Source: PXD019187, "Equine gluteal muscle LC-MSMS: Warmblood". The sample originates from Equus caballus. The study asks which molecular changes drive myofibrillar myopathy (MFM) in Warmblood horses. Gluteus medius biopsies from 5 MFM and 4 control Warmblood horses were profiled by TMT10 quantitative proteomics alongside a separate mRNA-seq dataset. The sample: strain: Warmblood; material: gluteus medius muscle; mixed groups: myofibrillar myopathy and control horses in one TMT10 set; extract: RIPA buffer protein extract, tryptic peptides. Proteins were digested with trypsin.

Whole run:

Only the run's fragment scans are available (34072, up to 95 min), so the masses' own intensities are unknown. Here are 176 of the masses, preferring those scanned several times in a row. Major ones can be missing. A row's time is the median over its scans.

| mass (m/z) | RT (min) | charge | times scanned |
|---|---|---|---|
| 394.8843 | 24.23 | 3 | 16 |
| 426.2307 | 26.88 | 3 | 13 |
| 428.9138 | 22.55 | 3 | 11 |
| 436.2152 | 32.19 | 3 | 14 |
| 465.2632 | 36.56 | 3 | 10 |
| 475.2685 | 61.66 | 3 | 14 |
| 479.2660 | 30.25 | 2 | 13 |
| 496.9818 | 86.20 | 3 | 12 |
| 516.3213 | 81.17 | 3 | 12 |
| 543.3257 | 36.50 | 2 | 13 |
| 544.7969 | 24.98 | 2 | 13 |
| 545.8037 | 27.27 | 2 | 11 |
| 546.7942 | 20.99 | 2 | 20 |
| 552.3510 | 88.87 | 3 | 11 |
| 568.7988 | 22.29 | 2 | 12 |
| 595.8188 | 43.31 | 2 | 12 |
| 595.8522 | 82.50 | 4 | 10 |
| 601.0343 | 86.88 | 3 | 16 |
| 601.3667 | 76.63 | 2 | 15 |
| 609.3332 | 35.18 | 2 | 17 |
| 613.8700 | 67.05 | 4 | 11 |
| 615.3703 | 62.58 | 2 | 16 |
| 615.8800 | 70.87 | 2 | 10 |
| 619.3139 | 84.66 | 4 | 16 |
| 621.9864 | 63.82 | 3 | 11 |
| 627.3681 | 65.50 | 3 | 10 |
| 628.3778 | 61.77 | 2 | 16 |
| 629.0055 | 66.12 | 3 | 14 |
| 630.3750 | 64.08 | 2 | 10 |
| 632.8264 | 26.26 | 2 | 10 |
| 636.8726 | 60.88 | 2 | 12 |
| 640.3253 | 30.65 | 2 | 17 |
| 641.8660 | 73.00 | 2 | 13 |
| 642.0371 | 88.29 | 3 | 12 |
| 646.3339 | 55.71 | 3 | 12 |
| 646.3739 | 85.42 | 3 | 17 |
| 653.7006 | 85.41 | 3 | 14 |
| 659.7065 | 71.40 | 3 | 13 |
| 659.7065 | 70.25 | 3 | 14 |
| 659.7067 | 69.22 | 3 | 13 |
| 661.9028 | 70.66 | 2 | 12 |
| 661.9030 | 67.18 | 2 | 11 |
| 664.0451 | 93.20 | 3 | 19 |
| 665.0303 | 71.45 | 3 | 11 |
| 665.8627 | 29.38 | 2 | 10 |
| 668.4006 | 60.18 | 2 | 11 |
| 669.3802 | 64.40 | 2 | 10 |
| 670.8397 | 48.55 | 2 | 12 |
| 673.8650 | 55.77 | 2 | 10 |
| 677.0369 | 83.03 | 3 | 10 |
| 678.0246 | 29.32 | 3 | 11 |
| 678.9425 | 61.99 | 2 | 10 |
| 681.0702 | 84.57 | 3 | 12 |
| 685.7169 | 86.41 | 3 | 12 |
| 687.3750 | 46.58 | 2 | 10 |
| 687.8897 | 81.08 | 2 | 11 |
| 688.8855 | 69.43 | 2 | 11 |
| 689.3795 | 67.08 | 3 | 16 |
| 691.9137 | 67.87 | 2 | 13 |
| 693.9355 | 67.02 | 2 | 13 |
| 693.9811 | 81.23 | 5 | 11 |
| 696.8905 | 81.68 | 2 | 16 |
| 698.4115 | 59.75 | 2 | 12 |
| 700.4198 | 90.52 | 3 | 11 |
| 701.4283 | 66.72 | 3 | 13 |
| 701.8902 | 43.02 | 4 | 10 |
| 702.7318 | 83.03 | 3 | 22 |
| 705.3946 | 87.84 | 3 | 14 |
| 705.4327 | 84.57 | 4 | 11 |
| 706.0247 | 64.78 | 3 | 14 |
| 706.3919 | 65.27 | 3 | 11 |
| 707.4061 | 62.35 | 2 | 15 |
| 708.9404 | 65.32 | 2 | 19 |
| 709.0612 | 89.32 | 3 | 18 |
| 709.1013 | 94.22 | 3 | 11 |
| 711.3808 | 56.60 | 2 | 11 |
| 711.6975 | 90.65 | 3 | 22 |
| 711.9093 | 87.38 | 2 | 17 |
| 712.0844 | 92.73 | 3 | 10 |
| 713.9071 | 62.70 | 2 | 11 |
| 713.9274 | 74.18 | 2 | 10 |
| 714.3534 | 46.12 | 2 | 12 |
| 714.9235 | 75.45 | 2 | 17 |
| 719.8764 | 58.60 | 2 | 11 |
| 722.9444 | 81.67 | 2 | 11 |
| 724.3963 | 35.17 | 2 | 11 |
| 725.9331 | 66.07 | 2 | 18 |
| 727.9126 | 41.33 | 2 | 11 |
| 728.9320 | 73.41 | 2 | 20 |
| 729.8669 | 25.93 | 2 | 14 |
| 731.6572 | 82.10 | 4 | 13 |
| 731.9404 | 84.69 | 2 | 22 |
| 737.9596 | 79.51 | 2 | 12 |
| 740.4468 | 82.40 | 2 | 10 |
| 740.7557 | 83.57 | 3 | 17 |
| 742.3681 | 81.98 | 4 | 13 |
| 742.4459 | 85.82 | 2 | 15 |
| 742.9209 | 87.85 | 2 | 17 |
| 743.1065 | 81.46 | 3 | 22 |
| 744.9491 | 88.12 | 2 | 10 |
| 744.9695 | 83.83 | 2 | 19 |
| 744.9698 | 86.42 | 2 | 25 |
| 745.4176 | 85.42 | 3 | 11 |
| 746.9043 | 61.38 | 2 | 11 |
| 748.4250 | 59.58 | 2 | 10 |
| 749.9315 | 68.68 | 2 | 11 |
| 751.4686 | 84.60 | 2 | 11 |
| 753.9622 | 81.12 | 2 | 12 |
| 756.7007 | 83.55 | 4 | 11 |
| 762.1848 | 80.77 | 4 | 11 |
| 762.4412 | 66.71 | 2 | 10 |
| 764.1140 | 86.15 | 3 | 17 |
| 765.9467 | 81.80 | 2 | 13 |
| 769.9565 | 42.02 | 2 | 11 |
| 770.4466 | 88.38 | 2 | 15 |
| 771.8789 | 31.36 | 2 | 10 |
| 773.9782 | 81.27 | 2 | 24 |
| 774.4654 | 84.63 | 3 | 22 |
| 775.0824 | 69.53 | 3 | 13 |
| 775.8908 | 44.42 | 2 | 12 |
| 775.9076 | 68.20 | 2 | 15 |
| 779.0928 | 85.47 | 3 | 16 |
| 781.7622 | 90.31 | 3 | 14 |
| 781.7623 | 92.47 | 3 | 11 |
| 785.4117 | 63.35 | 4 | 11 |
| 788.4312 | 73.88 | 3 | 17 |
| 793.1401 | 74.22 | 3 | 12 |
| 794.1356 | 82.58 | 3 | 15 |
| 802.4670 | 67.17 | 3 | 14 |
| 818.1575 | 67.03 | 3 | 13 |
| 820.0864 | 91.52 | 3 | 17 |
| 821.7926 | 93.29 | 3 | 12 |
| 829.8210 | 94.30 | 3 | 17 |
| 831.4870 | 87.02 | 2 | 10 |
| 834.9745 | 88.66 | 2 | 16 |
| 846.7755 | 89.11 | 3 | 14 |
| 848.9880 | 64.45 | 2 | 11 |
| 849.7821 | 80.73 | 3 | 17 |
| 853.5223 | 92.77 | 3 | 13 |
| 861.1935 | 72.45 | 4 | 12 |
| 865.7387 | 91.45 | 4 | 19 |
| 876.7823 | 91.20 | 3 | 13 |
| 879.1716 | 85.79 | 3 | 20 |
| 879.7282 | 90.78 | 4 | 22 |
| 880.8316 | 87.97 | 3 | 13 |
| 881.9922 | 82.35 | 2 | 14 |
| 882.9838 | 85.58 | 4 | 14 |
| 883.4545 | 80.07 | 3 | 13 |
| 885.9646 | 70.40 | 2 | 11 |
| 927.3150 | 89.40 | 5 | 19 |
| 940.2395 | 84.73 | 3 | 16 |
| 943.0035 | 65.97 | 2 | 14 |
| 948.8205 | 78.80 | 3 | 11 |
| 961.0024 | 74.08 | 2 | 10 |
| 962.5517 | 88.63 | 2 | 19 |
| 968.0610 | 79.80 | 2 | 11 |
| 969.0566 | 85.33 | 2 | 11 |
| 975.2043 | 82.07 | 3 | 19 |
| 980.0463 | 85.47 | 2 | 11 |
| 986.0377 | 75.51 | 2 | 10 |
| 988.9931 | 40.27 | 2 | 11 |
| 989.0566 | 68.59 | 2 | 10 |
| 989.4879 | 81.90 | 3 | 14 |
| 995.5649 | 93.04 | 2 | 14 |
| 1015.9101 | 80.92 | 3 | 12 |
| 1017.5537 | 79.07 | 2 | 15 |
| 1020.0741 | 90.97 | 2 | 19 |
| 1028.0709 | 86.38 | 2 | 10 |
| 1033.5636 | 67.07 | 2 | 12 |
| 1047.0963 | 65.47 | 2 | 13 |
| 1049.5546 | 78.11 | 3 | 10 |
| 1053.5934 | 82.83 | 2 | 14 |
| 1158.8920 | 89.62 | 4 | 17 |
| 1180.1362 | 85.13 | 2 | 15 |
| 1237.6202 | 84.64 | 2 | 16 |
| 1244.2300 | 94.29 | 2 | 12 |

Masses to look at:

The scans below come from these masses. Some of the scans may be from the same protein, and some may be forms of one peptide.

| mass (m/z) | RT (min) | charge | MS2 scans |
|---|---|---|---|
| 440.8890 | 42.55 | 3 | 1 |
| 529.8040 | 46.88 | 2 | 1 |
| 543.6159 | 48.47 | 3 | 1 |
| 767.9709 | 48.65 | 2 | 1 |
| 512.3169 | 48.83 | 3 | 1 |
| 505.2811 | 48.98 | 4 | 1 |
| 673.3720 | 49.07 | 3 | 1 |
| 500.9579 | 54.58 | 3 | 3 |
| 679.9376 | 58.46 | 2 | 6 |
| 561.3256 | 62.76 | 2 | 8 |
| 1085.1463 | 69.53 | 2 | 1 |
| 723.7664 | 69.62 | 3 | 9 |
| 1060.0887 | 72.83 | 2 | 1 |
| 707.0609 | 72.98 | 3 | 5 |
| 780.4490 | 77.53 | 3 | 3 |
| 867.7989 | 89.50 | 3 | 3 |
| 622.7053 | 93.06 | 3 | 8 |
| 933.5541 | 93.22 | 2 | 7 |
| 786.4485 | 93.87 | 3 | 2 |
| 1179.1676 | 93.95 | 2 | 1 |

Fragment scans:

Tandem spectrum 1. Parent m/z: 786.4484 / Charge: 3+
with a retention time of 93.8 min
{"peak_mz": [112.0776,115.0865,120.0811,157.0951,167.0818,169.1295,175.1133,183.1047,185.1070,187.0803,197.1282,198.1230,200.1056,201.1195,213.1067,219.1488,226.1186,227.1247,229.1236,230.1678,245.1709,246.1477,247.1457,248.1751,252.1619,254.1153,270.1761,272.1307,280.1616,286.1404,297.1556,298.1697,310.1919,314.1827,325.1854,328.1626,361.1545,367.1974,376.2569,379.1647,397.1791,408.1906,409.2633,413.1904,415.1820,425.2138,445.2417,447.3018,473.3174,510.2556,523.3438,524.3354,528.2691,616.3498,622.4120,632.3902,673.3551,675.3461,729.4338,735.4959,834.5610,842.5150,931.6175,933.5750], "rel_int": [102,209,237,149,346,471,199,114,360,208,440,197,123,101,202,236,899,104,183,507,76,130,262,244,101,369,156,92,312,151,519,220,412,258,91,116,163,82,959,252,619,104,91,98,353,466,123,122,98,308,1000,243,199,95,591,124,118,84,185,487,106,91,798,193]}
Peaks accounted for:
523.3438 → y2 +FK[TMT6plex]
622.4120 → y3 +V
735.4959 → y4 +L
834.5610 → y5 +V
931.6175 → y6 +P
415.1820 → b4
528.2691 → b5 +I
510.2556 → b5-H2O
297.1556 → internal PQA
325.1854 → internal VPQ
328.1626 → internal QAQ
425.2138 → internal PQAQ
445.2417 → internal PSIF
673.3551 → internal PSIFVE
120.0811 → imm(F)
230.1678 → tag ion
Call: [Acetyl]-TSPSIFVEVPQAQPVLVFK[TMT6plex], 0.90
Source protein: Aspartate aminotransferase, cytoplasmic (GOT1, P08906)

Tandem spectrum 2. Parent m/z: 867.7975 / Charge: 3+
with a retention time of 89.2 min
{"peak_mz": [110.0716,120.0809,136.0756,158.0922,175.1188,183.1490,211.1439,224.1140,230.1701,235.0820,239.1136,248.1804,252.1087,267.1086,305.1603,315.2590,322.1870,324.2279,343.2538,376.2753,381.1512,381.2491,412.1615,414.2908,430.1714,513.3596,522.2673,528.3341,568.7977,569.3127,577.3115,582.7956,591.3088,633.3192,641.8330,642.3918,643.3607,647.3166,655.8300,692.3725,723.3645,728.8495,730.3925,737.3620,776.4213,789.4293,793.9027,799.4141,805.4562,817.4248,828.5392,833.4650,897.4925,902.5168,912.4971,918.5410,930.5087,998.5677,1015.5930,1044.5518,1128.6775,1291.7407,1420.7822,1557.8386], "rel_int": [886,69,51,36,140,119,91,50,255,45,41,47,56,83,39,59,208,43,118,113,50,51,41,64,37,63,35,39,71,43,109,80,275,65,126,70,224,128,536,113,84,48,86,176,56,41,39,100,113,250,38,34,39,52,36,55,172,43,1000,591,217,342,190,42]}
Peaks accounted for:
175.1188 → y1 +R
322.1870 → y2 +F
522.2673 → y4 +AE
692.3725 → y6 +GL
805.4562 → y7 +L
918.5410 → y8 +I
1015.5930 → y9 +P
1128.6775 → y10 +L
1291.7407 → y11 +Y
1420.7822 → y12 +E
1557.8386 → y13 +H
343.2538 → b1 +[TMT6plex]-I
414.2908 → b2 +A
528.3341 → b3 +N
643.3607 → b4 +D
730.3925 → b5 +S
817.4248 → b6 +S
930.5087 → b7 +L
1044.5518 → b8 +N
591.3088 → b9(2+) +H
655.8300 → b10(2+) +E
737.3620 → b11(2+) +Y
793.9027 → b12(2+) +L
158.0922 → y1-NH3
305.1603 → y2-NH3
998.5677 → y9-NH3
799.4141 → b6-H2O
912.4971 → b7-H2O
582.7956 → b9-NH3(2+)
647.3166 → b10-NH3(2+)
728.8495 → b11-NH3(2+)
315.2590 → a1
789.4293 → a6
902.5168 → a7
183.1490 → internal LP-CO
211.1439 → internal LP
224.1140 → internal NH-CO
239.1136 → internal HE-CO
252.1087 → internal NH
267.1086 → internal HE
324.2279 → internal LPI
381.1512 → internal NHE
381.2491 → internal PILG
412.1615 → internal HEY-H2O
430.1714 → internal HEY
110.0716 → imm(H)
120.0809 → imm(F)
136.0756 → imm(Y)
230.1701 → tag ion
Call: [TMT6plex]-IANDSSLNHEYLPILGLAEFR, 0.99
Source protein: Aspartate aminotransferase, cytoplasmic (GOT1, P08906) (or a close relative)

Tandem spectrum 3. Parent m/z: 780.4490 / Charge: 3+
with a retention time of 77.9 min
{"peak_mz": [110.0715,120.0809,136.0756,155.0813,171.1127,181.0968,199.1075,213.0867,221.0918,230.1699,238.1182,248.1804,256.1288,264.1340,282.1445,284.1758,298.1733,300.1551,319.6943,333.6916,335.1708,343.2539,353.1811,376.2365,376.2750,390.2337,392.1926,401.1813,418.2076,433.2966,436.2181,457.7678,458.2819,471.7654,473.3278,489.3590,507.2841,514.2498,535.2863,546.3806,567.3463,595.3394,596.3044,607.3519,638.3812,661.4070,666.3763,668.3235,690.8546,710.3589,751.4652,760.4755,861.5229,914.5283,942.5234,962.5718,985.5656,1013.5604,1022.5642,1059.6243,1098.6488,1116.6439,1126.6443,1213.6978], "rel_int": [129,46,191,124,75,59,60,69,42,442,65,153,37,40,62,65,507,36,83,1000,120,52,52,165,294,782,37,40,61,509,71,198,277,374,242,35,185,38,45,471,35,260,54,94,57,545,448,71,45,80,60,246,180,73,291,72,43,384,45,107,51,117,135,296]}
Peaks accounted for:
376.2750 → y1 +K[TMT6plex]
433.2966 → y2 +G
546.3806 → y3 +L
661.4070 → y4 +D
760.4755 → y5 +V
861.5229 → y6 +T
962.5718 → y7 +T
1059.6243 → y8 +P
1116.6439 → y9 +G
1213.6978 → y10 +P
607.3519 → y10(2+)
343.2539 → b1 +[TMT6plex]-L
458.2819 → b2 +D
595.3394 → b3 +H
298.1733 → b3(2+)
666.3763 → b4 +A
333.6916 → b4(2+)
390.2337 → b5(2+) +L
942.5234 → b6 +Y
471.7654 → b6(2+)
1013.5604 → b7 +A
507.2841 → b7(2+)
1126.6443 → b8 +L
567.3463 → a3
638.3812 → a4
914.5283 → a6
985.5656 → a7
1098.6488 → a8
155.0813 → internal PG
171.1127 → internal LG
181.0968 → internal PT-H2O
199.1075 → internal PT
238.1182 → internal GPT-H2O
256.1288 → internal GPT
282.1445 → internal PTT-H2O
300.1551 → internal PTT
353.1811 → internal PGPT
514.2498 → internal PTTVD
110.0715 → imm(H)
136.0756 → imm(Y)
230.1699 → tag ion
Call: [TMT6plex]-LDHALYALPGPTTVDLGK[TMT6plex], 0.99
Source protein: Heat shock protein beta-3 (HSPB3, F6PKL0)

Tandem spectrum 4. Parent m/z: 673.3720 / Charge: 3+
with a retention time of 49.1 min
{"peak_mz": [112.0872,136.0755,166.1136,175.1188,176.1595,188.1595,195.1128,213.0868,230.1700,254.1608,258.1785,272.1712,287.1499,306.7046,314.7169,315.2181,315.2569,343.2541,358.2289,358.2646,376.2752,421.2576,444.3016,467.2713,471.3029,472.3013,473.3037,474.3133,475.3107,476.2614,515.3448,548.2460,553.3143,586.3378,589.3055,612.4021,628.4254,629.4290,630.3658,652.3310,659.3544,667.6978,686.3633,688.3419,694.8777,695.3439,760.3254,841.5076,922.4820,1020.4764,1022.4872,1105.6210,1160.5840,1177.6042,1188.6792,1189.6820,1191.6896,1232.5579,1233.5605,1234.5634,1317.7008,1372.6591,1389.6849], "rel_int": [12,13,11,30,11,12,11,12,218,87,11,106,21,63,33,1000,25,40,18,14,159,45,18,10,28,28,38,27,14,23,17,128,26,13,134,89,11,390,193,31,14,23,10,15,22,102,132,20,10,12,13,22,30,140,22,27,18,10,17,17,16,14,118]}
Peaks accounted for:
376.2752 → y1 +K[TMT6plex]
629.4290 → y3 +PR
315.2181 → y3(2+)
841.5076 → y5 +PD
421.2576 → y5(2+)
694.8777 → y9(2+)
343.2541 → b1 +[TMT6plex]-L
444.3016 → b2 +T
630.3658 → b4 +AD
467.2713 → b6(2+) +FR
1177.6042 → b8 +ED
589.3055 → b8(2+)
1389.6849 → b10 +PD
695.3439 → b10(2+)
358.2646 → y1-H2O
258.1785 → y2-NH3(2+)
612.4021 → y3-NH3
306.7046 → y3-NH3(2+)
686.3633 → y9-NH3(2+)
1160.5840 → b8-NH3
1372.6591 → b10-NH3
315.2569 → a1
667.6978 → precursor-NH3(3+)
213.0868 → internal DP
254.1608 → internal PR
548.2460 → internal DFRE
112.0872 → imm(R-NH3)
230.1700 → tag ion
Call: [TMT6plex]-LTADFREDPDPRK[TMT6plex], 0.99
Source protein: Aspartate aminotransferase, cytoplasmic (GOT1, P08906)

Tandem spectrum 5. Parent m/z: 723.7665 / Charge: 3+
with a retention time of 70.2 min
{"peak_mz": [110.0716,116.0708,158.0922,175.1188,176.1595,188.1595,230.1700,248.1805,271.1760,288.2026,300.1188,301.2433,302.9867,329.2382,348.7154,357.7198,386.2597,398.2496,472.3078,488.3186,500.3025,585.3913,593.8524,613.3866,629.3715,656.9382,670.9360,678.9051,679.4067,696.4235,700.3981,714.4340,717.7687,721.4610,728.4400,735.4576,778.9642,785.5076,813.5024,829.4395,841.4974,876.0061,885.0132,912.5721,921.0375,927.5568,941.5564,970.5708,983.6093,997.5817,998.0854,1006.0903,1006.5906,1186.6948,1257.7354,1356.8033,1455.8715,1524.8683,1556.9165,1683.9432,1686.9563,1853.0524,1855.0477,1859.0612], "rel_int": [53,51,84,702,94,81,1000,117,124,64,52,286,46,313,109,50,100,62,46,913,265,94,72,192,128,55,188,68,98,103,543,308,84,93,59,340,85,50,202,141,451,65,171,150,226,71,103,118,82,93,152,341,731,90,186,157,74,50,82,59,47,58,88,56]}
Peaks accounted for:
175.1188 → y1 +R
288.2026 → y2 +L
488.3186 → y4 +SI
700.3981 → y6 +PD
829.4395 → y7 +E
1186.6948 → y8 +K[TMT6plex]
593.8524 → y8(2+)
1257.7354 → y9 +A
629.3715 → y9(2+)
1356.8033 → y10 +V
678.9051 → y10(2+)
1455.8715 → y11 +V
728.4400 → y11(2+)
1556.9165 → y12 +T
778.9642 → y12(2+)
921.0375 → y15(2+) +GNL
329.2382 → b1 +[TMT6plex]-V
386.2597 → b2 +G
500.3025 → b3 +N
613.3866 → b4 +L
714.4340 → b5 +T
813.5024 → b6 +V
912.5721 → b7 +V
983.6093 → b8 +A
670.9360 → b9(2+) +K[TMT6plex]
735.4576 → b10(2+) +E
841.4974 → b12(2+) +PD
885.0132 → b13(2+) +S
941.5564 → b14(2+) +I
158.0922 → y1-NH3
271.1760 → y2-NH3
696.4235 → b5-H2O
876.0061 → b13-H2O(2+)
301.2433 → a1
472.3078 → a3
585.3913 → a4
785.5076 → a6
717.7687 → precursor-H2O(3+)
300.1188 → internal PDS
230.1700 → tag ion
679.4067 → y10(2+)+i
Call: [TMT6plex]-VGNLTVVAK[TMT6plex]EPDSILR, 0.99
Source protein: Aspartate aminotransferase, cytoplasmic (GOT1, P08906)

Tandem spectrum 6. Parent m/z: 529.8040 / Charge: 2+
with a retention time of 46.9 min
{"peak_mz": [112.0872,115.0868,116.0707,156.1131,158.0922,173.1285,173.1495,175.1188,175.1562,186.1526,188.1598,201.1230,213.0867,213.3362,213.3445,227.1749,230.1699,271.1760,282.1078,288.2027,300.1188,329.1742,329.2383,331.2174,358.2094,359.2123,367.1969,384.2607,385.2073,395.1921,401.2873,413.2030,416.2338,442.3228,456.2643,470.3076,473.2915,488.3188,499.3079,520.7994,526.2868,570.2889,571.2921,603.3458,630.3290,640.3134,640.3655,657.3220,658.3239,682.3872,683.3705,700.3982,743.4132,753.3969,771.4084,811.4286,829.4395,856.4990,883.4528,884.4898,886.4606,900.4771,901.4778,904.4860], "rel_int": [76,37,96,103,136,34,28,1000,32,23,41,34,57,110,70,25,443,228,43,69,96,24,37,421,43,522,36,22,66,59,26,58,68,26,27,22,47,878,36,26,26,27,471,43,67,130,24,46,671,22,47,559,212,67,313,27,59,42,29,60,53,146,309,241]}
Relative to scan 5, the neutral mass is about 1110.68 Da lighter. Recurring here: that scan's y1, y2, y4 and y6.
Peaks accounted for:
175.1188 → y1 +R
288.2027 → y2 +L
401.2873 → y3 +I
488.3188 → y4 +S
603.3458 → y5 +D
700.3982 → y6 +P
359.2123 → b1 +[TMT6plex]-E
456.2643 → b2 +P
571.2921 → b3 +D
658.3239 → b4 +S
771.4084 → b5 +I
884.4898 → b6 +L
158.0922 → y1-NH3
271.1760 → y2-NH3
384.2607 → y3-NH3
470.3076 → y4-H2O
682.3872 → y6-H2O
683.3705 → y6-NH3
640.3134 → b4-H2O
753.3969 → b5-H2O
331.2174 → a1
630.3290 → a4
743.4132 → a5
856.4990 → a6
520.7994 → precursor-H2O(2+)
173.1285 → internal SI-CO
201.1230 → internal SI
213.0867 → internal PD
227.1749 → internal IL
282.1078 → internal PDS-H2O
300.1188 → internal PDS
413.2030 → internal PDSI
526.2868 → internal PDSIL
112.0872 → imm(R-NH3)
230.1699 → tag ion
Call: [TMT6plex]-EPDSILR, 0.99
Source protein: Aspartate aminotransferase, cytoplasmic (GOT1, P08906)

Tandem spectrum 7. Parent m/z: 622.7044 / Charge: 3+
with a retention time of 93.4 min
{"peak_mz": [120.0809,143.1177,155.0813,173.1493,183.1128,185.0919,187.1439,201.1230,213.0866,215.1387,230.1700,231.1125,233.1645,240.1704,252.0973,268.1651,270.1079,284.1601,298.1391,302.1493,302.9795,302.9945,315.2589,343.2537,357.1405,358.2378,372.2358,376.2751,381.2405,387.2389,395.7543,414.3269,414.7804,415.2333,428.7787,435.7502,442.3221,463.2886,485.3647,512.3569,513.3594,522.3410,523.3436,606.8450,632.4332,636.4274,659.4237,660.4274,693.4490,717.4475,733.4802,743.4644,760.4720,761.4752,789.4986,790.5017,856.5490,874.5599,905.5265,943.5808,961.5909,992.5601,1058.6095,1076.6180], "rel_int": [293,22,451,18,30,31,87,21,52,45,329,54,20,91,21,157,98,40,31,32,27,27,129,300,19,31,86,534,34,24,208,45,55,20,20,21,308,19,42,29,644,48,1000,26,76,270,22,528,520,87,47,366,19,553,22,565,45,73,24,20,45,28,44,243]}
Peaks accounted for:
376.2751 → y1 +K[TMT6plex]
523.3436 → y2 +F
636.4274 → y3 +L
693.4490 → y4 +G
790.5017 → y5 +P
395.7543 → y5(2+)
905.5265 → y6 +D
992.5601 → y7 +S
343.2537 → b1 +[TMT6plex]-I
442.3221 → b2 +V
513.3594 → b3 +A
660.4274 → b4 +F
761.4752 → b5 +T
874.5599 → b6 +L
961.5909 → b7 +S
1076.6180 → b8 +D
387.2389 → y5-NH3(2+)
743.4644 → b5-H2O
856.5490 → b6-H2O
943.5808 → b7-H2O
1058.6095 → b8-H2O
315.2589 → a1
414.3269 → a2
485.3647 → a3
632.4332 → a4
733.4802 → a5
155.0813 → internal PG
183.1128 → internal LS-H2O
185.0919 → internal DP-CO
187.1439 → internal TL-CO
201.1230 → internal LS
213.0866 → internal DP
215.1387 → internal TL
268.1651 → internal PGL
270.1079 → internal DPG
357.1405 → internal SDPG
415.2333 → internal PGLF
120.0809 → imm(F)
230.1700 → tag ion
Call: [TMT6plex]-IVAFTLSDPGLFK[TMT6plex], 0.99
Source protein: Aspartate aminotransferase, cytoplasmic (GOT1, P08906)

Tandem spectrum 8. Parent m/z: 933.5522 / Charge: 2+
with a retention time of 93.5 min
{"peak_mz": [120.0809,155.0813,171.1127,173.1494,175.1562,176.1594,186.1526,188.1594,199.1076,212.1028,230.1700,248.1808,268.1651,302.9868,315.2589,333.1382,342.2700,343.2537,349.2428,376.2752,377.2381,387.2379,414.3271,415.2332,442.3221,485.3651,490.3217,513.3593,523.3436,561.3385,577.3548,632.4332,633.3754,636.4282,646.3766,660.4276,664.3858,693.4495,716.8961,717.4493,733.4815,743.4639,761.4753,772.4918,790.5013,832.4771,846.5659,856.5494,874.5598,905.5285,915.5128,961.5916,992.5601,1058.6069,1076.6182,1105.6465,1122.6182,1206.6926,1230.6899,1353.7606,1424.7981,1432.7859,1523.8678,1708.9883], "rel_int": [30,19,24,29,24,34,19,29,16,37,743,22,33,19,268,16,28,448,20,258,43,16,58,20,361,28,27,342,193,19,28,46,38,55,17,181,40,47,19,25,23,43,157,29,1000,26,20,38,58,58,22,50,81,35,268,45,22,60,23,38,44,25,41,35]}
The same neutral mass as scan 7, at another charge and at about the same time. Recurring here: that scan's b8, y1, y2, y3, y4, y5, y6 and y7.
Peaks accounted for:
376.2752 → y1 +K[TMT6plex]
523.3436 → y2 +F
636.4282 → y3 +L
693.4495 → y4 +G
790.5013 → y5 +P
905.5285 → y6 +D
992.5601 → y7 +S
1105.6465 → y8 +L
1206.6926 → y9 +T
1353.7606 → y10 +F
1424.7981 → y11 +A
1523.8678 → y12 +V
343.2537 → b1 +[TMT6plex]-I
442.3221 → b2 +V
513.3593 → b3 +A
660.4276 → b4 +F
761.4753 → b5 +T
874.5598 → b6 +L
961.5916 → b7 +S
1076.6182 → b8 +D
1230.6899 → b10 +PG
743.4639 → b5-H2O
856.5494 → b6-H2O
1058.6069 → b8-H2O
315.2589 → a1
414.3271 → a2
485.3651 → a3
632.4332 → a4
733.4815 → a5
846.5659 → a6
155.0813 → internal PG
171.1127 → internal VA
268.1651 → internal PGL
415.2332 → internal PGLF
120.0809 → imm(F)
230.1700 → tag ion
Call: [TMT6plex]-IVAFTLSDPGLFK[TMT6plex], 0.99
Source protein: Aspartate aminotransferase, cytoplasmic (GOT1, P08906)

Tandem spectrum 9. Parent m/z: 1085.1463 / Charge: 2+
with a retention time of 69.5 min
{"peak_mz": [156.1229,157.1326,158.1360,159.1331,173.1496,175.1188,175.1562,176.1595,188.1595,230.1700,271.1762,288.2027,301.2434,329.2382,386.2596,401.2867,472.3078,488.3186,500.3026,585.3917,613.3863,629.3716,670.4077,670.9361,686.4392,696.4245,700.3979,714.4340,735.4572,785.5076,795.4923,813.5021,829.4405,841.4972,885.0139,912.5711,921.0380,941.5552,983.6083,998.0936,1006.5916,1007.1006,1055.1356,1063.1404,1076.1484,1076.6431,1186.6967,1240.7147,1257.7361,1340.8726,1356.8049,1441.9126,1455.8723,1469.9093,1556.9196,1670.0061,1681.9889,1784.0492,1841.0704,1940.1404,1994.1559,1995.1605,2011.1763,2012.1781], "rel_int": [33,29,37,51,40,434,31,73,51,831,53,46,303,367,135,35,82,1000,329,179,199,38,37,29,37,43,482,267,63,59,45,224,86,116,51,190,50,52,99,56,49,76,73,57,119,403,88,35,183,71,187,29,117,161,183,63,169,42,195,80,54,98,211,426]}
The same neutral mass as scan 5, at another charge. Shared peaks include scan 5's y7, y8, y9, y9(2+), y10, y11, y12 and y15(2+).
Peaks accounted for:
175.1188 → y1 +R
288.2027 → y2 +L
401.2867 → y3 +I
488.3186 → y4 +S
700.3979 → y6 +PD
829.4405 → y7 +E
1186.6967 → y8 +K[TMT6plex]
1257.7361 → y9 +A
629.3716 → y9(2+)
1356.8049 → y10 +V
1455.8723 → y11 +V
1556.9196 → y12 +T
1670.0061 → y13 +L
1784.0492 → y14 +N
1841.0704 → y15 +G
921.0380 → y15(2+)
329.2382 → b1 +[TMT6plex]-V
386.2596 → b2 +G
500.3026 → b3 +N
613.3863 → b4 +L
714.4340 → b5 +T
813.5021 → b6 +V
912.5711 → b7 +V
983.6083 → b8 +A
1340.8726 → b9 +K[TMT6plex]
670.9361 → b9(2+)
1469.9093 → b10 +E
735.4572 → b10(2+)
1681.9889 → b12 +PD
841.4972 → b12(2+)
885.0139 → b13(2+) +S
941.5552 → b14(2+) +I
998.0936 → b15(2+) +L
271.1762 → y2-NH3
1240.7147 → y9-NH3
696.4245 → b5-H2O
795.4923 → b6-H2O
301.2434 → a1
472.3078 → a3
585.3917 → a4
686.4392 → a5
785.5076 → a6
1441.9126 → a10
1076.1484 → precursor-H2O(2+)
1076.6431 → precursor-NH3(2+)
230.1700 → tag ion
Call: [TMT6plex]-VGNLTVVAK[TMT6plex]EPDSILR, 0.99
Source protein: Aspartate aminotransferase, cytoplasmic (GOT1, P08906)

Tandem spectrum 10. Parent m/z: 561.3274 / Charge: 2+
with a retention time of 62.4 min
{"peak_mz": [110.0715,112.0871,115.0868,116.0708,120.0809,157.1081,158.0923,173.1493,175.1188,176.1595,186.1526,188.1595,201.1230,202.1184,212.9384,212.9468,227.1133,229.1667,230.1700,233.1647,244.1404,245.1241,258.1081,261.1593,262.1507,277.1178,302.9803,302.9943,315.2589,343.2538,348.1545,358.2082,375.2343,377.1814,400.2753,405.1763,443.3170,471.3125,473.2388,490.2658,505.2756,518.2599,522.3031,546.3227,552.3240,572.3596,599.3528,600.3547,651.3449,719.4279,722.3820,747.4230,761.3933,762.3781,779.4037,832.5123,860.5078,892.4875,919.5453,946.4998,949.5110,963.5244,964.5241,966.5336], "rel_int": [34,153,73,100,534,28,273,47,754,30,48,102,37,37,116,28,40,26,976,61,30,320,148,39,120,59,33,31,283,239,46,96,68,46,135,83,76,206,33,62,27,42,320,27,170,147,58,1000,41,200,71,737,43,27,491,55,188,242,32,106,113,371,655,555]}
Peaks accounted for:
175.1188 → y1 +R
262.1507 → y2 +S
375.2343 → y3 +L
522.3031 → y4 +F
651.3449 → y5 +E
722.3820 → y6 +A
779.4037 → y7 +G
343.2538 → b1 +[TMT6plex]-I
400.2753 → b2 +G
471.3125 → b3 +A
600.3547 → b4 +E
747.4230 → b5 +F
860.5078 → b6 +L
157.1081 → y1-H2O
158.0923 → y1-NH3
244.1404 → y2-H2O
245.1241 → y2-NH3
358.2082 → y3-NH3
505.2756 → y4-NH3
761.3933 → y7-H2O
762.3781 → y7-NH3
315.2589 → a1
443.3170 → a3
572.3596 → a4
719.4279 → a5
832.5123 → a6
552.3240 → precursor-H2O(2+)
201.1230 → internal LS
233.1647 → internal FL-CO
258.1081 → internal GAE
261.1593 → internal FL
277.1178 → internal EF
348.1545 → internal AEF
405.1763 → internal GAEF
112.0871 → imm(R-NH3)
120.0809 → imm(F)
230.1700 → tag ion
Call: [TMT6plex]-IGAEFLSR, 0.99
Source protein: Aspartate aminotransferase, cytoplasmic (GOT1, P08906)

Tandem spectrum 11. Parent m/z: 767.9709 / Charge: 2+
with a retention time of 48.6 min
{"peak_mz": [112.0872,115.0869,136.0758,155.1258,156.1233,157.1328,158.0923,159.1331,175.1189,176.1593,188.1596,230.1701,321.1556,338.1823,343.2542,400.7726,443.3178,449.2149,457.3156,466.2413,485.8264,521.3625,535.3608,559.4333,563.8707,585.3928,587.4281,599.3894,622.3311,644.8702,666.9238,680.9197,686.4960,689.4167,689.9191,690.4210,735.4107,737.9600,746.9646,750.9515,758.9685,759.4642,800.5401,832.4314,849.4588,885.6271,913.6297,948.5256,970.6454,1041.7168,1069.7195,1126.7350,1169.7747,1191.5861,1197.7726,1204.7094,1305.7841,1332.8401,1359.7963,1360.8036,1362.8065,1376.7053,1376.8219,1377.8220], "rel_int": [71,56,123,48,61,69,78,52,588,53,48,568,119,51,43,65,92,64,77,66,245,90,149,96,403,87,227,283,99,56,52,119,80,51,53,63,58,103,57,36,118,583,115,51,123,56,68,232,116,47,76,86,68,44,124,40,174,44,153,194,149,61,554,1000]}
Peaks accounted for:
175.1189 → y1 +R
338.1823 → y2 +Y
466.2413 → y4 +GA
622.3311 → y6 +GV
735.4107 → y7 +L
849.4588 → y8 +N
948.5256 → y9 +V
587.4281 → b1 +[TMT6plex]-K[TMT6plex]
686.4960 → b2 +V
800.5401 → b3 +N
913.6297 → b4 +L
970.6454 → b5 +G
485.8264 → b5(2+)
1069.7195 → b6 +V
535.3608 → b6(2+)
1126.7350 → b7 +G
563.8707 → b7(2+)
1197.7726 → b8 +A
599.3894 → b8(2+)
680.9197 → b9(2+) +Y
158.0923 → y1-NH3
321.1556 → y2-NH3
449.2149 → y4-NH3
832.4314 → y8-NH3
559.4333 → a1
885.6271 → a4
1041.7168 → a6
1169.7747 → a8
758.9685 → precursor-H2O(2+)
759.4642 → precursor-NH3(2+)
112.0872 → imm(R-NH3)
136.0758 → imm(Y)
230.1701 → tag ion
Call: [TMT6plex]-K[TMT6plex]VNLGVGAYR, 0.99
Source protein: Aspartate aminotransferase, cytoplasmic (GOT1, P08906)

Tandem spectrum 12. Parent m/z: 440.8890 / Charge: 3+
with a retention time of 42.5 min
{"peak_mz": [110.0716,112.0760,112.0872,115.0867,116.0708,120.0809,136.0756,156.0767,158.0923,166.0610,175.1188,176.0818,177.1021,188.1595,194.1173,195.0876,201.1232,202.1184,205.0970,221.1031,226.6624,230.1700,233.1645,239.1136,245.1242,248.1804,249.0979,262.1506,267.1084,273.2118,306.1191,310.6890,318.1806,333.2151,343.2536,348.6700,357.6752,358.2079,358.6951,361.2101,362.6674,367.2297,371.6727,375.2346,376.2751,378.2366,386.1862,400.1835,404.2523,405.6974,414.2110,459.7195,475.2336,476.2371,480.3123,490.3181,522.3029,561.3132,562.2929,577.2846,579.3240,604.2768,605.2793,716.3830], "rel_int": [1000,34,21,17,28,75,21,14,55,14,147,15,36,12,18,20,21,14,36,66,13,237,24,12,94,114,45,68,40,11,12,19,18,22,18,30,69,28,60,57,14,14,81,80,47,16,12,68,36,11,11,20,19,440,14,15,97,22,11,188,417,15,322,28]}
Peaks accounted for:
175.1188 → y1 +R
262.1506 → y2 +S
375.2346 → y3 +I
522.3029 → y4 +F
579.3240 → y5 +G
716.3830 → y6 +H
358.6951 → y6(2+)
361.2101 → b1 +[TMT6plex]-M
476.2371 → b2 +D
605.2793 → b3 +E
371.6727 → b4(2+) +H
400.1835 → b5(2+) +G
158.0923 → y1-NH3
245.1242 → y2-NH3
358.2079 → y3-NH3
561.3132 → y5-H2O
562.2929 → y5-NH3
414.2110 → y7-H2O(2+)
362.6674 → b4-H2O(2+)
333.2151 → a1
577.2846 → a3
177.1021 → internal GF-CO
195.0876 → internal HG
201.1232 → internal IS
205.0970 → internal GF
239.1136 → internal EH-CO
249.0979 → internal EH-H2O
267.1084 → internal EH
318.1806 → internal GFI
110.0716 → imm(H)
112.0872 → imm(R-NH3)
120.0809 → imm(F)
230.1700 → tag ion
Call: [TMT6plex]-MDEHGFISR, 0.99
Source protein: Heat shock protein beta-3 (HSPB3, F6PKL0)

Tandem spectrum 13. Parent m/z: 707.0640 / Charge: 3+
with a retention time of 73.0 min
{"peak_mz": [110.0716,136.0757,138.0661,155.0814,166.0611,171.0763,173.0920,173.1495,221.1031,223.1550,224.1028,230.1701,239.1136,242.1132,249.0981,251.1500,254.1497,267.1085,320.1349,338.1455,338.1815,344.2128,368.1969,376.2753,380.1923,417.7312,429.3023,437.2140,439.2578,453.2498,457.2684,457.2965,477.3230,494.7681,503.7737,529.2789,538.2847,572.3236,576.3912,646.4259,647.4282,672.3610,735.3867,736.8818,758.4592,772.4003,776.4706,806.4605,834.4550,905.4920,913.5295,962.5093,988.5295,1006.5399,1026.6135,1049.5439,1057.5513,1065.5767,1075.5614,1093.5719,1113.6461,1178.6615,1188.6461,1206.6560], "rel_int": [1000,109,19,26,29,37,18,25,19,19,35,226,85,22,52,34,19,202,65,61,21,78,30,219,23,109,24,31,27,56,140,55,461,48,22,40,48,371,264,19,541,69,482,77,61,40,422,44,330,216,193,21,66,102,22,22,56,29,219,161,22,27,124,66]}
Peaks accounted for:
376.2753 → y1 +K[TMT6plex]
477.3230 → y2 +T
576.3912 → y3 +V
647.4282 → y4 +A
776.4706 → y5 +E
913.5295 → y6 +H
457.2684 → y6(2+)
1026.6135 → y7 +I
1113.6461 → y8 +S
344.2128 → b1 +[TMT6plex]-N
457.2965 → b2 +L
572.3236 → b3 +D
735.3867 → b4 +Y
834.4550 → b5 +V
905.4920 → b6 +A
1006.5399 → b7 +T
1093.5719 → b8 +S
1206.6560 → b9 +I
672.3610 → b10(2+) +H
736.8818 → b11(2+) +E
772.4003 → b12(2+) +A
758.4592 → y5-H2O
988.5295 → b7-H2O
1075.5614 → b8-H2O
1188.6461 → b9-H2O
429.3023 → a2
806.4605 → a5
1065.5767 → a8
1178.6615 → a9
155.0814 → internal AT-H2O
173.0920 → internal AT
223.1550 → internal IH-CO
239.1136 → internal HE-CO
249.0981 → internal HE-H2O
251.1500 → internal IH
267.1085 → internal HE
320.1349 → internal HEA-H2O
338.1455 → internal HEA
338.1815 → internal SIH
380.1923 → internal IHE
437.2140 → internal HEAV
110.0716 → imm(H)
136.0757 → imm(Y)
230.1701 → tag ion
Call: [TMT6plex]-NLDYVATSIHEAVTK[TMT6plex], 0.99
Source protein: Aspartate aminotransferase, cytoplasmic (GOT1, P08906)

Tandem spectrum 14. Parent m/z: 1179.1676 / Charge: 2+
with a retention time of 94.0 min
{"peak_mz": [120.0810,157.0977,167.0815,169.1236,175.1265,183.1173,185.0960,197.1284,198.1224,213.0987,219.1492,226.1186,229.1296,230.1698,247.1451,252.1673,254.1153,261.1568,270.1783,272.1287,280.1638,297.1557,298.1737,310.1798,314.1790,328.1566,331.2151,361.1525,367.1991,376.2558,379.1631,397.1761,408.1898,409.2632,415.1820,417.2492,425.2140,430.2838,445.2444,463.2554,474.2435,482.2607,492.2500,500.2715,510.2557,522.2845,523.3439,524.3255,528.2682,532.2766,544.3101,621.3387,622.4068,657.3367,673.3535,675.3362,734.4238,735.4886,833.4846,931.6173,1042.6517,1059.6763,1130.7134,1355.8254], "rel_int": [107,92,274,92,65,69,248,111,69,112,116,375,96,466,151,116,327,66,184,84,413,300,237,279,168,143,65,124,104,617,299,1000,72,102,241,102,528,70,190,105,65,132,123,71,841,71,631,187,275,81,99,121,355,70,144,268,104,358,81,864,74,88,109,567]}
Same neutral mass as scan 1, at another charge and at about the same time. The peaks in common include that scan's b4, b5, y2, y3 and y6.
Peaks accounted for:
523.3439 → y2 +FK[TMT6plex]
622.4068 → y3 +V
931.6173 → y6 +PVL
1059.6763 → y7 +Q
1130.7134 → y8 +A
1355.8254 → y10 +PQ
415.1820 → b4
528.2682 → b5 +I
675.3362 → b6 +F
1042.6517 → y7-NH3
833.4846 → y13-NH3(2+)
397.1761 → b4-H2O
510.2557 → b5-H2O
500.2715 → a5
197.1284 → internal VP
198.1224 → internal PQ-CO
219.1492 → internal FV-CO
226.1186 → internal PQ
247.1451 → internal FV
280.1638 → internal PSI-H2O
297.1557 → internal PQA
298.1737 → internal PSI
425.2140 → internal PQAQ
445.2444 → internal PSIF
544.3101 → internal PSIFV
621.3387 → internal PQAQPV
673.3535 → internal PSIFVE
120.0810 → imm(F)
230.1698 → tag ion
Call: [Acetyl]-TSPSIFVEVPQAQPVLVFK[TMT6plex], 0.99
Source protein: Aspartate aminotransferase, cytoplasmic (GOT1, P08906)

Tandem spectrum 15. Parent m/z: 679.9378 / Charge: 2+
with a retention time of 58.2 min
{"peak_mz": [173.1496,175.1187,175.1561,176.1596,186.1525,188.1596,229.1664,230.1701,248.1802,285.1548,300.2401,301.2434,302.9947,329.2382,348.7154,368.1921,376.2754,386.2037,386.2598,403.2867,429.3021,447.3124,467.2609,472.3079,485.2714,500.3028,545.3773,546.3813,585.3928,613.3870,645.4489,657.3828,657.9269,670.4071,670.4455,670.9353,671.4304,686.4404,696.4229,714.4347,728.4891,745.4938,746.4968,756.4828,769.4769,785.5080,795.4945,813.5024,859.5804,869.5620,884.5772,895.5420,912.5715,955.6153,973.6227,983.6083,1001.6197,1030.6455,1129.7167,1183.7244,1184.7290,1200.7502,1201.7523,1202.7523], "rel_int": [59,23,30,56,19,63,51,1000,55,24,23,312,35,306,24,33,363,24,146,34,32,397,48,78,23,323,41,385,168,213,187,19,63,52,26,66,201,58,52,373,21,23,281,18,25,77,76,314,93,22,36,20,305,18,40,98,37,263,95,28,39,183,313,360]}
Relative to scan 5, this peptide measures about 810.42 Da lighter. Shared peaks include scan 5's b1, b2, b3, b4, b5, b6, b7 and b8. Shifted by that mass: that scan's y8 to 376.2754 (y1 here), y9 to 447.3124 (y2 here), y10 to 546.3813 (y3 here), y11 to 645.4489 (y4 here), y12 to 746.4968 (y5 here).
Peaks accounted for:
376.2754 → y1 +K[TMT6plex]
447.3124 → y2 +A
546.3813 → y3 +V
645.4489 → y4 +V
746.4968 → y5 +T
859.5804 → y6 +L
973.6227 → y7 +N
1030.6455 → y8 +G
329.2382 → b1 +[TMT6plex]-V
386.2598 → b2 +G
500.3028 → b3 +N
613.3870 → b4 +L
714.4347 → b5 +T
813.5024 → b6 +V
912.5715 → b7 +V
983.6083 → b8 +A
429.3021 → y2-H2O
728.4891 → y5-H2O
955.6153 → y7-H2O
696.4229 → b5-H2O
795.4945 → b6-H2O
895.5420 → b7-NH3
301.2434 → a1
472.3079 → a3
585.3928 → a4
686.4404 → a5
785.5080 → a6
884.5772 → a7
670.9353 → precursor-H2O(2+)
671.4304 → precursor-NH3(2+)
285.1548 → internal GNL
386.2037 → internal GNLT
230.1701 → tag ion
Call: [TMT6plex]-VGNLTVVAK[TMT6plex], 0.99
Source protein: Aspartate aminotransferase, cytoplasmic (GOT1, P08906)

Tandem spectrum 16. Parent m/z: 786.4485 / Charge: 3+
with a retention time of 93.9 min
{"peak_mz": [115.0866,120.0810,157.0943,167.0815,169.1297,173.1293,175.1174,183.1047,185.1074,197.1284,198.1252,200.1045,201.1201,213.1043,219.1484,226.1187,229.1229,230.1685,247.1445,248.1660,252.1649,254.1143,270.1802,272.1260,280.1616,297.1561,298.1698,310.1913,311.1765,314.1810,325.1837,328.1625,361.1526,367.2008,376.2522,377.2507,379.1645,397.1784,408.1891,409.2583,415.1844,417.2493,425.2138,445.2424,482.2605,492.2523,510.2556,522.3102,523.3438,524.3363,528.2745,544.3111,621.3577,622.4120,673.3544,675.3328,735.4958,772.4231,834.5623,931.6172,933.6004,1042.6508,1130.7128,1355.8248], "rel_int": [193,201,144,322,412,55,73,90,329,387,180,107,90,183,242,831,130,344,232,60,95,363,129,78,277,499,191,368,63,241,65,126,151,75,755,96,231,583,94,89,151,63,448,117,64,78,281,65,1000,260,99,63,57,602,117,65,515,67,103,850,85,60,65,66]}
The same precursor as scan 1 and at about the same time. Shared peaks include scan 1's b4, y2, y3, y4, y5 and y6.
Peaks accounted for:
523.3438 → y2 +FK[TMT6plex]
622.4120 → y3 +V
735.4958 → y4 +L
834.5623 → y5 +V
931.6172 → y6 +P
1130.7128 → y8 +AQ
1355.8248 → y10 +PQ
415.1844 → b4
675.3328 → b6 +IF
1042.6508 → y7-NH3
510.2556 → b5-H2O
254.1143 → internal SPS-H2O
272.1260 → internal SPS
297.1561 → internal PQA
328.1625 → internal QAQ
425.2138 → internal PQAQ
445.2424 → internal PSIF
544.3111 → internal PSIFV
673.3544 → internal PSIFVE
120.0810 → imm(F)
230.1685 → tag ion
Call: [Acetyl]-TSPSIFVEVPQAQPVLVFK[TMT6plex], 0.99
Source protein: Aspartate aminotransferase, cytoplasmic (GOT1, P08906)

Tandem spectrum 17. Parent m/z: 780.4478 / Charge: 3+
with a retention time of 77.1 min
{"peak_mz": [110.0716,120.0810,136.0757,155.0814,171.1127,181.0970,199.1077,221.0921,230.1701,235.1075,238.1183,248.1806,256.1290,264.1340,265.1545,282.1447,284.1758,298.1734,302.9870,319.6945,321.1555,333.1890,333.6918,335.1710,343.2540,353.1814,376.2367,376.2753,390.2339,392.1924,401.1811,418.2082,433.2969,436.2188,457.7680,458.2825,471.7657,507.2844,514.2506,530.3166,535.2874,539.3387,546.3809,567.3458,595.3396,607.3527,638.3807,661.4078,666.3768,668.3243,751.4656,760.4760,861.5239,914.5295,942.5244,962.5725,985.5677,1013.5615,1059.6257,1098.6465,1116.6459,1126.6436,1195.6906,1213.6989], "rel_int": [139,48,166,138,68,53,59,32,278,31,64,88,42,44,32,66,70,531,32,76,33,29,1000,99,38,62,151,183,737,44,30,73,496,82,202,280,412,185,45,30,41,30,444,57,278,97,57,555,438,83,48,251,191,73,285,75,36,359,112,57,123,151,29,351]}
Same precursor as scan 3. Shared peaks include that scan's y4, y5, y6, y7, y8, y9, y10 and y10(2+).
Peaks accounted for:
376.2753 → y1 +K[TMT6plex]
433.2969 → y2 +G
546.3809 → y3 +L
661.4078 → y4 +D
760.4760 → y5 +V
861.5239 → y6 +T
962.5725 → y7 +T
1059.6257 → y8 +P
530.3166 → y8(2+)
1116.6459 → y9 +G
1213.6989 → y10 +P
607.3527 → y10(2+)
343.2540 → b1 +[TMT6plex]-L
458.2825 → b2 +D
595.3396 → b3 +H
298.1734 → b3(2+)
666.3768 → b4 +A
333.6918 → b4(2+)
390.2339 → b5(2+) +L
942.5244 → b6 +Y
471.7657 → b6(2+)
1013.5615 → b7 +A
507.2844 → b7(2+)
1126.6436 → b8 +L
1195.6906 → y10-H2O
567.3458 → a3
638.3807 → a4
914.5295 → a6
985.5677 → a7
1098.6465 → a8
155.0814 → internal PG
171.1127 → internal LG
181.0970 → internal PT-H2O
199.1077 → internal PT
235.1075 → internal YA
238.1183 → internal GPT-H2O
256.1290 → internal GPT
353.1814 → internal PGPT
514.2506 → internal PTTVD
110.0716 → imm(H)
136.0757 → imm(Y)
230.1701 → tag ion
Call: [TMT6plex]-LDHALYALPGPTTVDLGK[TMT6plex], 0.99
Source protein: Heat shock protein beta-3 (HSPB3, F6PKL0)

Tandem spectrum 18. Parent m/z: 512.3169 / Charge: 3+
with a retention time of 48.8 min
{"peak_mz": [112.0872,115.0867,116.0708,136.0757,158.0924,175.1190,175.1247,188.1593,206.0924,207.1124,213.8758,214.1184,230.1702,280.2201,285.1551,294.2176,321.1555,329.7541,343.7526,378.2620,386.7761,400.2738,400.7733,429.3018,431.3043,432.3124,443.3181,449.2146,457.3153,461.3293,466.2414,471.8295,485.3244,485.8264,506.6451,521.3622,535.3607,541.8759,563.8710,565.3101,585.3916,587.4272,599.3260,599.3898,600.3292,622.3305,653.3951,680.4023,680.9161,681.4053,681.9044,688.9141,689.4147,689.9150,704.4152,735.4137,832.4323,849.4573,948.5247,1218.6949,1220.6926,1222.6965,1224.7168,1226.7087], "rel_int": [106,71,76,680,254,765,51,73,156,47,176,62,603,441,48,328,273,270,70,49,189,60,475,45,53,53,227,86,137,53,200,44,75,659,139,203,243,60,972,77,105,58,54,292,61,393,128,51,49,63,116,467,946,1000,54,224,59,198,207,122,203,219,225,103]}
Same neutral mass as scan 11, in a different charge state and at about the same time. Recurring here: that scan's b8(2+), b9(2+), y1, y4, y6, y7, y8 and y9.
Peaks accounted for:
175.1190 → y1 +R
466.2414 → y4 +GAY
565.3101 → y5 +V
622.3305 → y6 +G
735.4137 → y7 +L
849.4573 → y8 +N
948.5247 → y9 +V
587.4272 → b1 +[TMT6plex]-K[TMT6plex]
294.2176 → b1(2+)
343.7526 → b2(2+) +V
400.7733 → b3(2+) +N
457.3153 → b4(2+) +L
485.8264 → b5(2+) +G
535.3607 → b6(2+) +V
563.8710 → b7(2+) +G
599.3898 → b8(2+) +A
680.9161 → b9(2+) +Y
158.0924 → y1-NH3
321.1555 → y2-NH3
449.2146 → y4-NH3
832.4323 → y8-NH3
506.6451 → precursor-NH3(3+)
214.1184 → internal VN
285.1551 → internal NLG
112.0872 → imm(R-NH3)
136.0757 → imm(Y)
230.1702 → tag ion
Call: [TMT6plex]-K[TMT6plex]VNLGVGAYR, 0.99
Source protein: Aspartate aminotransferase, cytoplasmic (GOT1, P08906)

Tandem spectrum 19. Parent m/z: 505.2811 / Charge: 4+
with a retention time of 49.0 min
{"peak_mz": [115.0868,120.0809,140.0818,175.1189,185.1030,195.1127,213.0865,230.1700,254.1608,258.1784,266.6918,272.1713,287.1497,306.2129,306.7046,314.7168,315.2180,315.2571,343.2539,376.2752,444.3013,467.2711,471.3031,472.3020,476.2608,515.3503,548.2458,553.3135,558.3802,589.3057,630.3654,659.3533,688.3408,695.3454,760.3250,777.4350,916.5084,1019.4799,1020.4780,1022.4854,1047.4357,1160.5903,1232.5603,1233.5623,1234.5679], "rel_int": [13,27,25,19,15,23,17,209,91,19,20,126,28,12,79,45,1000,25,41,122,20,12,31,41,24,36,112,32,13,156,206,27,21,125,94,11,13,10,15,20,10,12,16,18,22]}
The same neutral mass as scan 4, in a different charge state and at about the same time. Shared peaks include scan 4's b1, b2, b4, b6(2+), b8(2+), b10(2+), y1 and y3(2+).
Peaks accounted for:
376.2752 → y1 +K[TMT6plex]
266.6918 → y2(2+) +R
315.2180 → y3(2+) +P
343.2539 → b1 +[TMT6plex]-L
444.3013 → b2 +T
630.3654 → b4 +AD
777.4350 → b5 +F
467.2711 → b6(2+) +R
589.3057 → b8(2+) +ED
695.3454 → b10(2+) +PD
515.3503 → y2-NH3
258.1784 → y2-NH3(2+)
306.7046 → y3-NH3(2+)
916.5084 → b6-NH3
315.2571 → a1
213.0865 → internal DP
254.1608 → internal PR
548.2458 → internal DFRE
120.0809 → imm(F)
230.1700 → tag ion
Call: [TMT6plex]-LTADFREDPDPRK[TMT6plex], 0.99
Source protein: Aspartate aminotransferase, cytoplasmic (GOT1, P08906)

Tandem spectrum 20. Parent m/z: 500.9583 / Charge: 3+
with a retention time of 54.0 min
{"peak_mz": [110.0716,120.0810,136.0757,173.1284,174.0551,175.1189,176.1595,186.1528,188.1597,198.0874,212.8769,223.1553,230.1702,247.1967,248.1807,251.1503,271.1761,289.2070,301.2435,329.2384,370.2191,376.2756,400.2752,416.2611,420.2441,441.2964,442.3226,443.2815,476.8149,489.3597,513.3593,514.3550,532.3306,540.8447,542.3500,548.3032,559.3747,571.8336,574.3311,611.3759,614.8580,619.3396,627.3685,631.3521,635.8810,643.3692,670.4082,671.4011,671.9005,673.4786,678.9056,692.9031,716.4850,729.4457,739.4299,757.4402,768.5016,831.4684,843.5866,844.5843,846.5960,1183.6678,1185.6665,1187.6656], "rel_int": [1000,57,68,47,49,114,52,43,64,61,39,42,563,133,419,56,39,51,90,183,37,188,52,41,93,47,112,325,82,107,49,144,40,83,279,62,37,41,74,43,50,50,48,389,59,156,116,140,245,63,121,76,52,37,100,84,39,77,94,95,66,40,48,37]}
Peaks accounted for:
175.1189 → y1 +R
416.2611 → y4 +GAL
574.3311 → y6 +GT
631.3521 → y7 +G
831.4684 → y9 +SL
329.2384 → b1 +[TMT6plex]-V
443.2815 → b3 +GG
542.3500 → b4 +V
670.4082 → b5 +Q
757.4402 → b6 +S
271.1761 → y2-NH3
739.4299 → b6-H2O
301.2435 → a1
514.3550 → a4
729.4457 → a6
230.1702 → tag ion
Call: [TMT6plex]-VGGVQSLGGTGALR, 0.99
Source protein: Aspartate aminotransferase, cytoplasmic (GOT1, P08906)

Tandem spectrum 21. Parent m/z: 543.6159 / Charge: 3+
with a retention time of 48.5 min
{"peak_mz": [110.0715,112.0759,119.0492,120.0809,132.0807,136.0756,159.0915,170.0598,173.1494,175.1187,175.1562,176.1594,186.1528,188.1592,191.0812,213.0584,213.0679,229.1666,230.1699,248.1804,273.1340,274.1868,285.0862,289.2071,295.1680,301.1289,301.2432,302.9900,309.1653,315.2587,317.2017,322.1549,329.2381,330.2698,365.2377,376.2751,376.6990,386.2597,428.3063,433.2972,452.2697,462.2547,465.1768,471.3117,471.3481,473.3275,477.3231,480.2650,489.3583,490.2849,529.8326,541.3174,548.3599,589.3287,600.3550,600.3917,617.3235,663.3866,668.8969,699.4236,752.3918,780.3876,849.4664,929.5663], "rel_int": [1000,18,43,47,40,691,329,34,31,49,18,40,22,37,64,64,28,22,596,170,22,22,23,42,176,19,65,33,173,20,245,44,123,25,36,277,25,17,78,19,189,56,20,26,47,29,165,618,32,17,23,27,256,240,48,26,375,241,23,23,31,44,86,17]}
Peaks accounted for:
376.2751 → y1 +K[TMT6plex]
477.3231 → y2 +T
548.3599 → y3 +A
663.3866 → y4 +D
849.4664 → y5 +W
317.2017 → b1 +[TMT6plex]-S
480.2650 → b2 +Y
617.3235 → b3 +H
309.1653 → b3(2+)
780.3876 → b4 +Y
462.2547 → b2-H2O
289.2071 → a1
452.2697 → a2
589.3287 → a3
752.3918 → a4
273.1340 → internal YH-CO
301.1289 → internal YH
465.1768 → internal YWD
110.0715 → imm(H)
136.0756 → imm(Y)
159.0915 → imm(W)
230.1699 → tag ion
Call: [TMT6plex]-SYHYWDATK[TMT6plex], 0.99
Source protein: Aspartate aminotransferase, cytoplasmic (GOT1, P08906)

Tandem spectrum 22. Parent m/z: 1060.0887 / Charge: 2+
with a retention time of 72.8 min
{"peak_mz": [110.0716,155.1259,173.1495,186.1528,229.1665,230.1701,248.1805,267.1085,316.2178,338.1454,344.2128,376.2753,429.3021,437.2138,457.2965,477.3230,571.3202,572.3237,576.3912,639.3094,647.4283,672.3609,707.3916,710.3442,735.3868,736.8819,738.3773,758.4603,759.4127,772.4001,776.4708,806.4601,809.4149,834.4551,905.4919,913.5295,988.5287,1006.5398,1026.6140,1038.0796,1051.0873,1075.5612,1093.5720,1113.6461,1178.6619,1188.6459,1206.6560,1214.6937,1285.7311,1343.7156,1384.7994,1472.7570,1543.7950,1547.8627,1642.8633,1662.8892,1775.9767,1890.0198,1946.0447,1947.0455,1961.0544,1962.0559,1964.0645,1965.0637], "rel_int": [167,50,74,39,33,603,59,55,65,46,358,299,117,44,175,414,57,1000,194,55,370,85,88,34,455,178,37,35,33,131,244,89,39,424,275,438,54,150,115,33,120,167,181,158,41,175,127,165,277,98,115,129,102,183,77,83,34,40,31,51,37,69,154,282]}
Same neutral mass as scan 13, at another charge and at about the same time. The peaks in common include scan 13's y1, y2, y3, y4, y5, y6, y7 and y8.
Peaks accounted for:
376.2753 → y1 +K[TMT6plex]
477.3230 → y2 +T
576.3912 → y3 +V
647.4283 → y4 +A
776.4708 → y5 +E
913.5295 → y6 +H
1026.6140 → y7 +I
1113.6461 → y8 +S
1214.6937 → y9 +T
1285.7311 → y10 +A
1384.7994 → y11 +V
1547.8627 → y12 +Y
1662.8892 → y13 +D
1775.9767 → y14 +L
344.2128 → b1 +[TMT6plex]-N
457.2965 → b2 +L
572.3237 → b3 +D
735.3868 → b4 +Y
834.4551 → b5 +V
905.4919 → b6 +A
1006.5398 → b7 +T
1093.5720 → b8 +S
1206.6560 → b9 +I
1343.7156 → b10 +H
672.3609 → b10(2+)
1472.7570 → b11 +E
736.8819 → b11(2+)
1543.7950 → b12 +A
772.4001 → b12(2+)
1642.8633 → b13 +V
758.4603 → y5-H2O
988.5287 → b7-H2O
1075.5612 → b8-H2O
1188.6459 → b9-H2O
316.2178 → a1
429.3021 → a2
707.3916 → a4
806.4601 → a5
1178.6619 → a9
1051.0873 → precursor-H2O(2+)
267.1085 → internal HE
338.1454 → internal HEA
437.2138 → internal HEAV
110.0716 → imm(H)
230.1701 → tag ion
Call: [TMT6plex]-NLDYVATSIHEAVTK[TMT6plex], 0.99
Source protein: Aspartate aminotransferase, cytoplasmic (GOT1, P08906)

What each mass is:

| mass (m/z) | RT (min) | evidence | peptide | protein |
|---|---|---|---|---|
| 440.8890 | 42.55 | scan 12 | [TMT6plex]-MDEHGFISR | HSPB3 |
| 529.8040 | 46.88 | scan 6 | [TMT6plex]-EPDSILR | GOT1 |
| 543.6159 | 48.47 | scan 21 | [TMT6plex]-SYHYWDATK[TMT6plex] | GOT1 |
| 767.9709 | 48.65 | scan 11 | [TMT6plex]-K[TMT6plex]VNLGVGAYR | GOT1 |
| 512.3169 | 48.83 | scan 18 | [TMT6plex]-K[TMT6plex]VNLGVGAYR | GOT1 |
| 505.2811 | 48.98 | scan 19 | [TMT6plex]-LTADFREDPDPRK[TMT6plex] | GOT1 |
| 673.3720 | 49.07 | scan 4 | [TMT6plex]-LTADFREDPDPRK[TMT6plex] | GOT1 |
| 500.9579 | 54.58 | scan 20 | [TMT6plex]-VGGVQSLGGTGALR | GOT1 |
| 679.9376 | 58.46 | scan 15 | [TMT6plex]-VGNLTVVAK[TMT6plex] | GOT1 |
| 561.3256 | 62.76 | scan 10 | [TMT6plex]-IGAEFLSR | GOT1 |
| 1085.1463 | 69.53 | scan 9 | [TMT6plex]-VGNLTVVAK[TMT6plex]EPDSILR | GOT1 |
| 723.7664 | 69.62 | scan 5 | [TMT6plex]-VGNLTVVAK[TMT6plex]EPDSILR | GOT1 |
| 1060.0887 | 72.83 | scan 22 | [TMT6plex]-NLDYVATSIHEAVTK[TMT6plex] | GOT1 |
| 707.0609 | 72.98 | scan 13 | [TMT6plex]-NLDYVATSIHEAVTK[TMT6plex] | GOT1 |
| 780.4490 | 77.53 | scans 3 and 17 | [TMT6plex]-LDHALYALPGPTTVDLGK[TMT6plex] | HSPB3 |
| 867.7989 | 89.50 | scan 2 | [TMT6plex]-IANDSSLNHEYLPILGLAEFR | GOT1 (or a close relative) |
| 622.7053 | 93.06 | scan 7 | [TMT6plex]-IVAFTLSDPGLFK[TMT6plex] | GOT1 |
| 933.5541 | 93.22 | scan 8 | [TMT6plex]-IVAFTLSDPGLFK[TMT6plex] | GOT1 |
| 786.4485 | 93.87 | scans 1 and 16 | [Acetyl]-TSPSIFVEVPQAQPVLVFK[TMT6plex] | GOT1 |
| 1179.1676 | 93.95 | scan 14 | [Acetyl]-TSPSIFVEVPQAQPVLVFK[TMT6plex] | GOT1 |

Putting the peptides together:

- Scans 1, 2, 4, 5, 6, 7, 8, 9, 10, 11, 13, 14, 15, 16, 18, 19, 20, 21 and 22: 12 peptides of Aspartate aminotransferase, cytoplasmic (GOT1, P08906). These scans cover residues 2-42, 61-81, 101-122, 158-166, 268-283, 306-318 and 397-411 of its 413 residues. 1 of the peptides could also come from a close relative.
- Scans 3, 12 and 17: 2 peptides of Heat shock protein beta-3 (HSPB3, F6PKL0). These scans cover residues 30-47 and 104-112 of its 150 residues.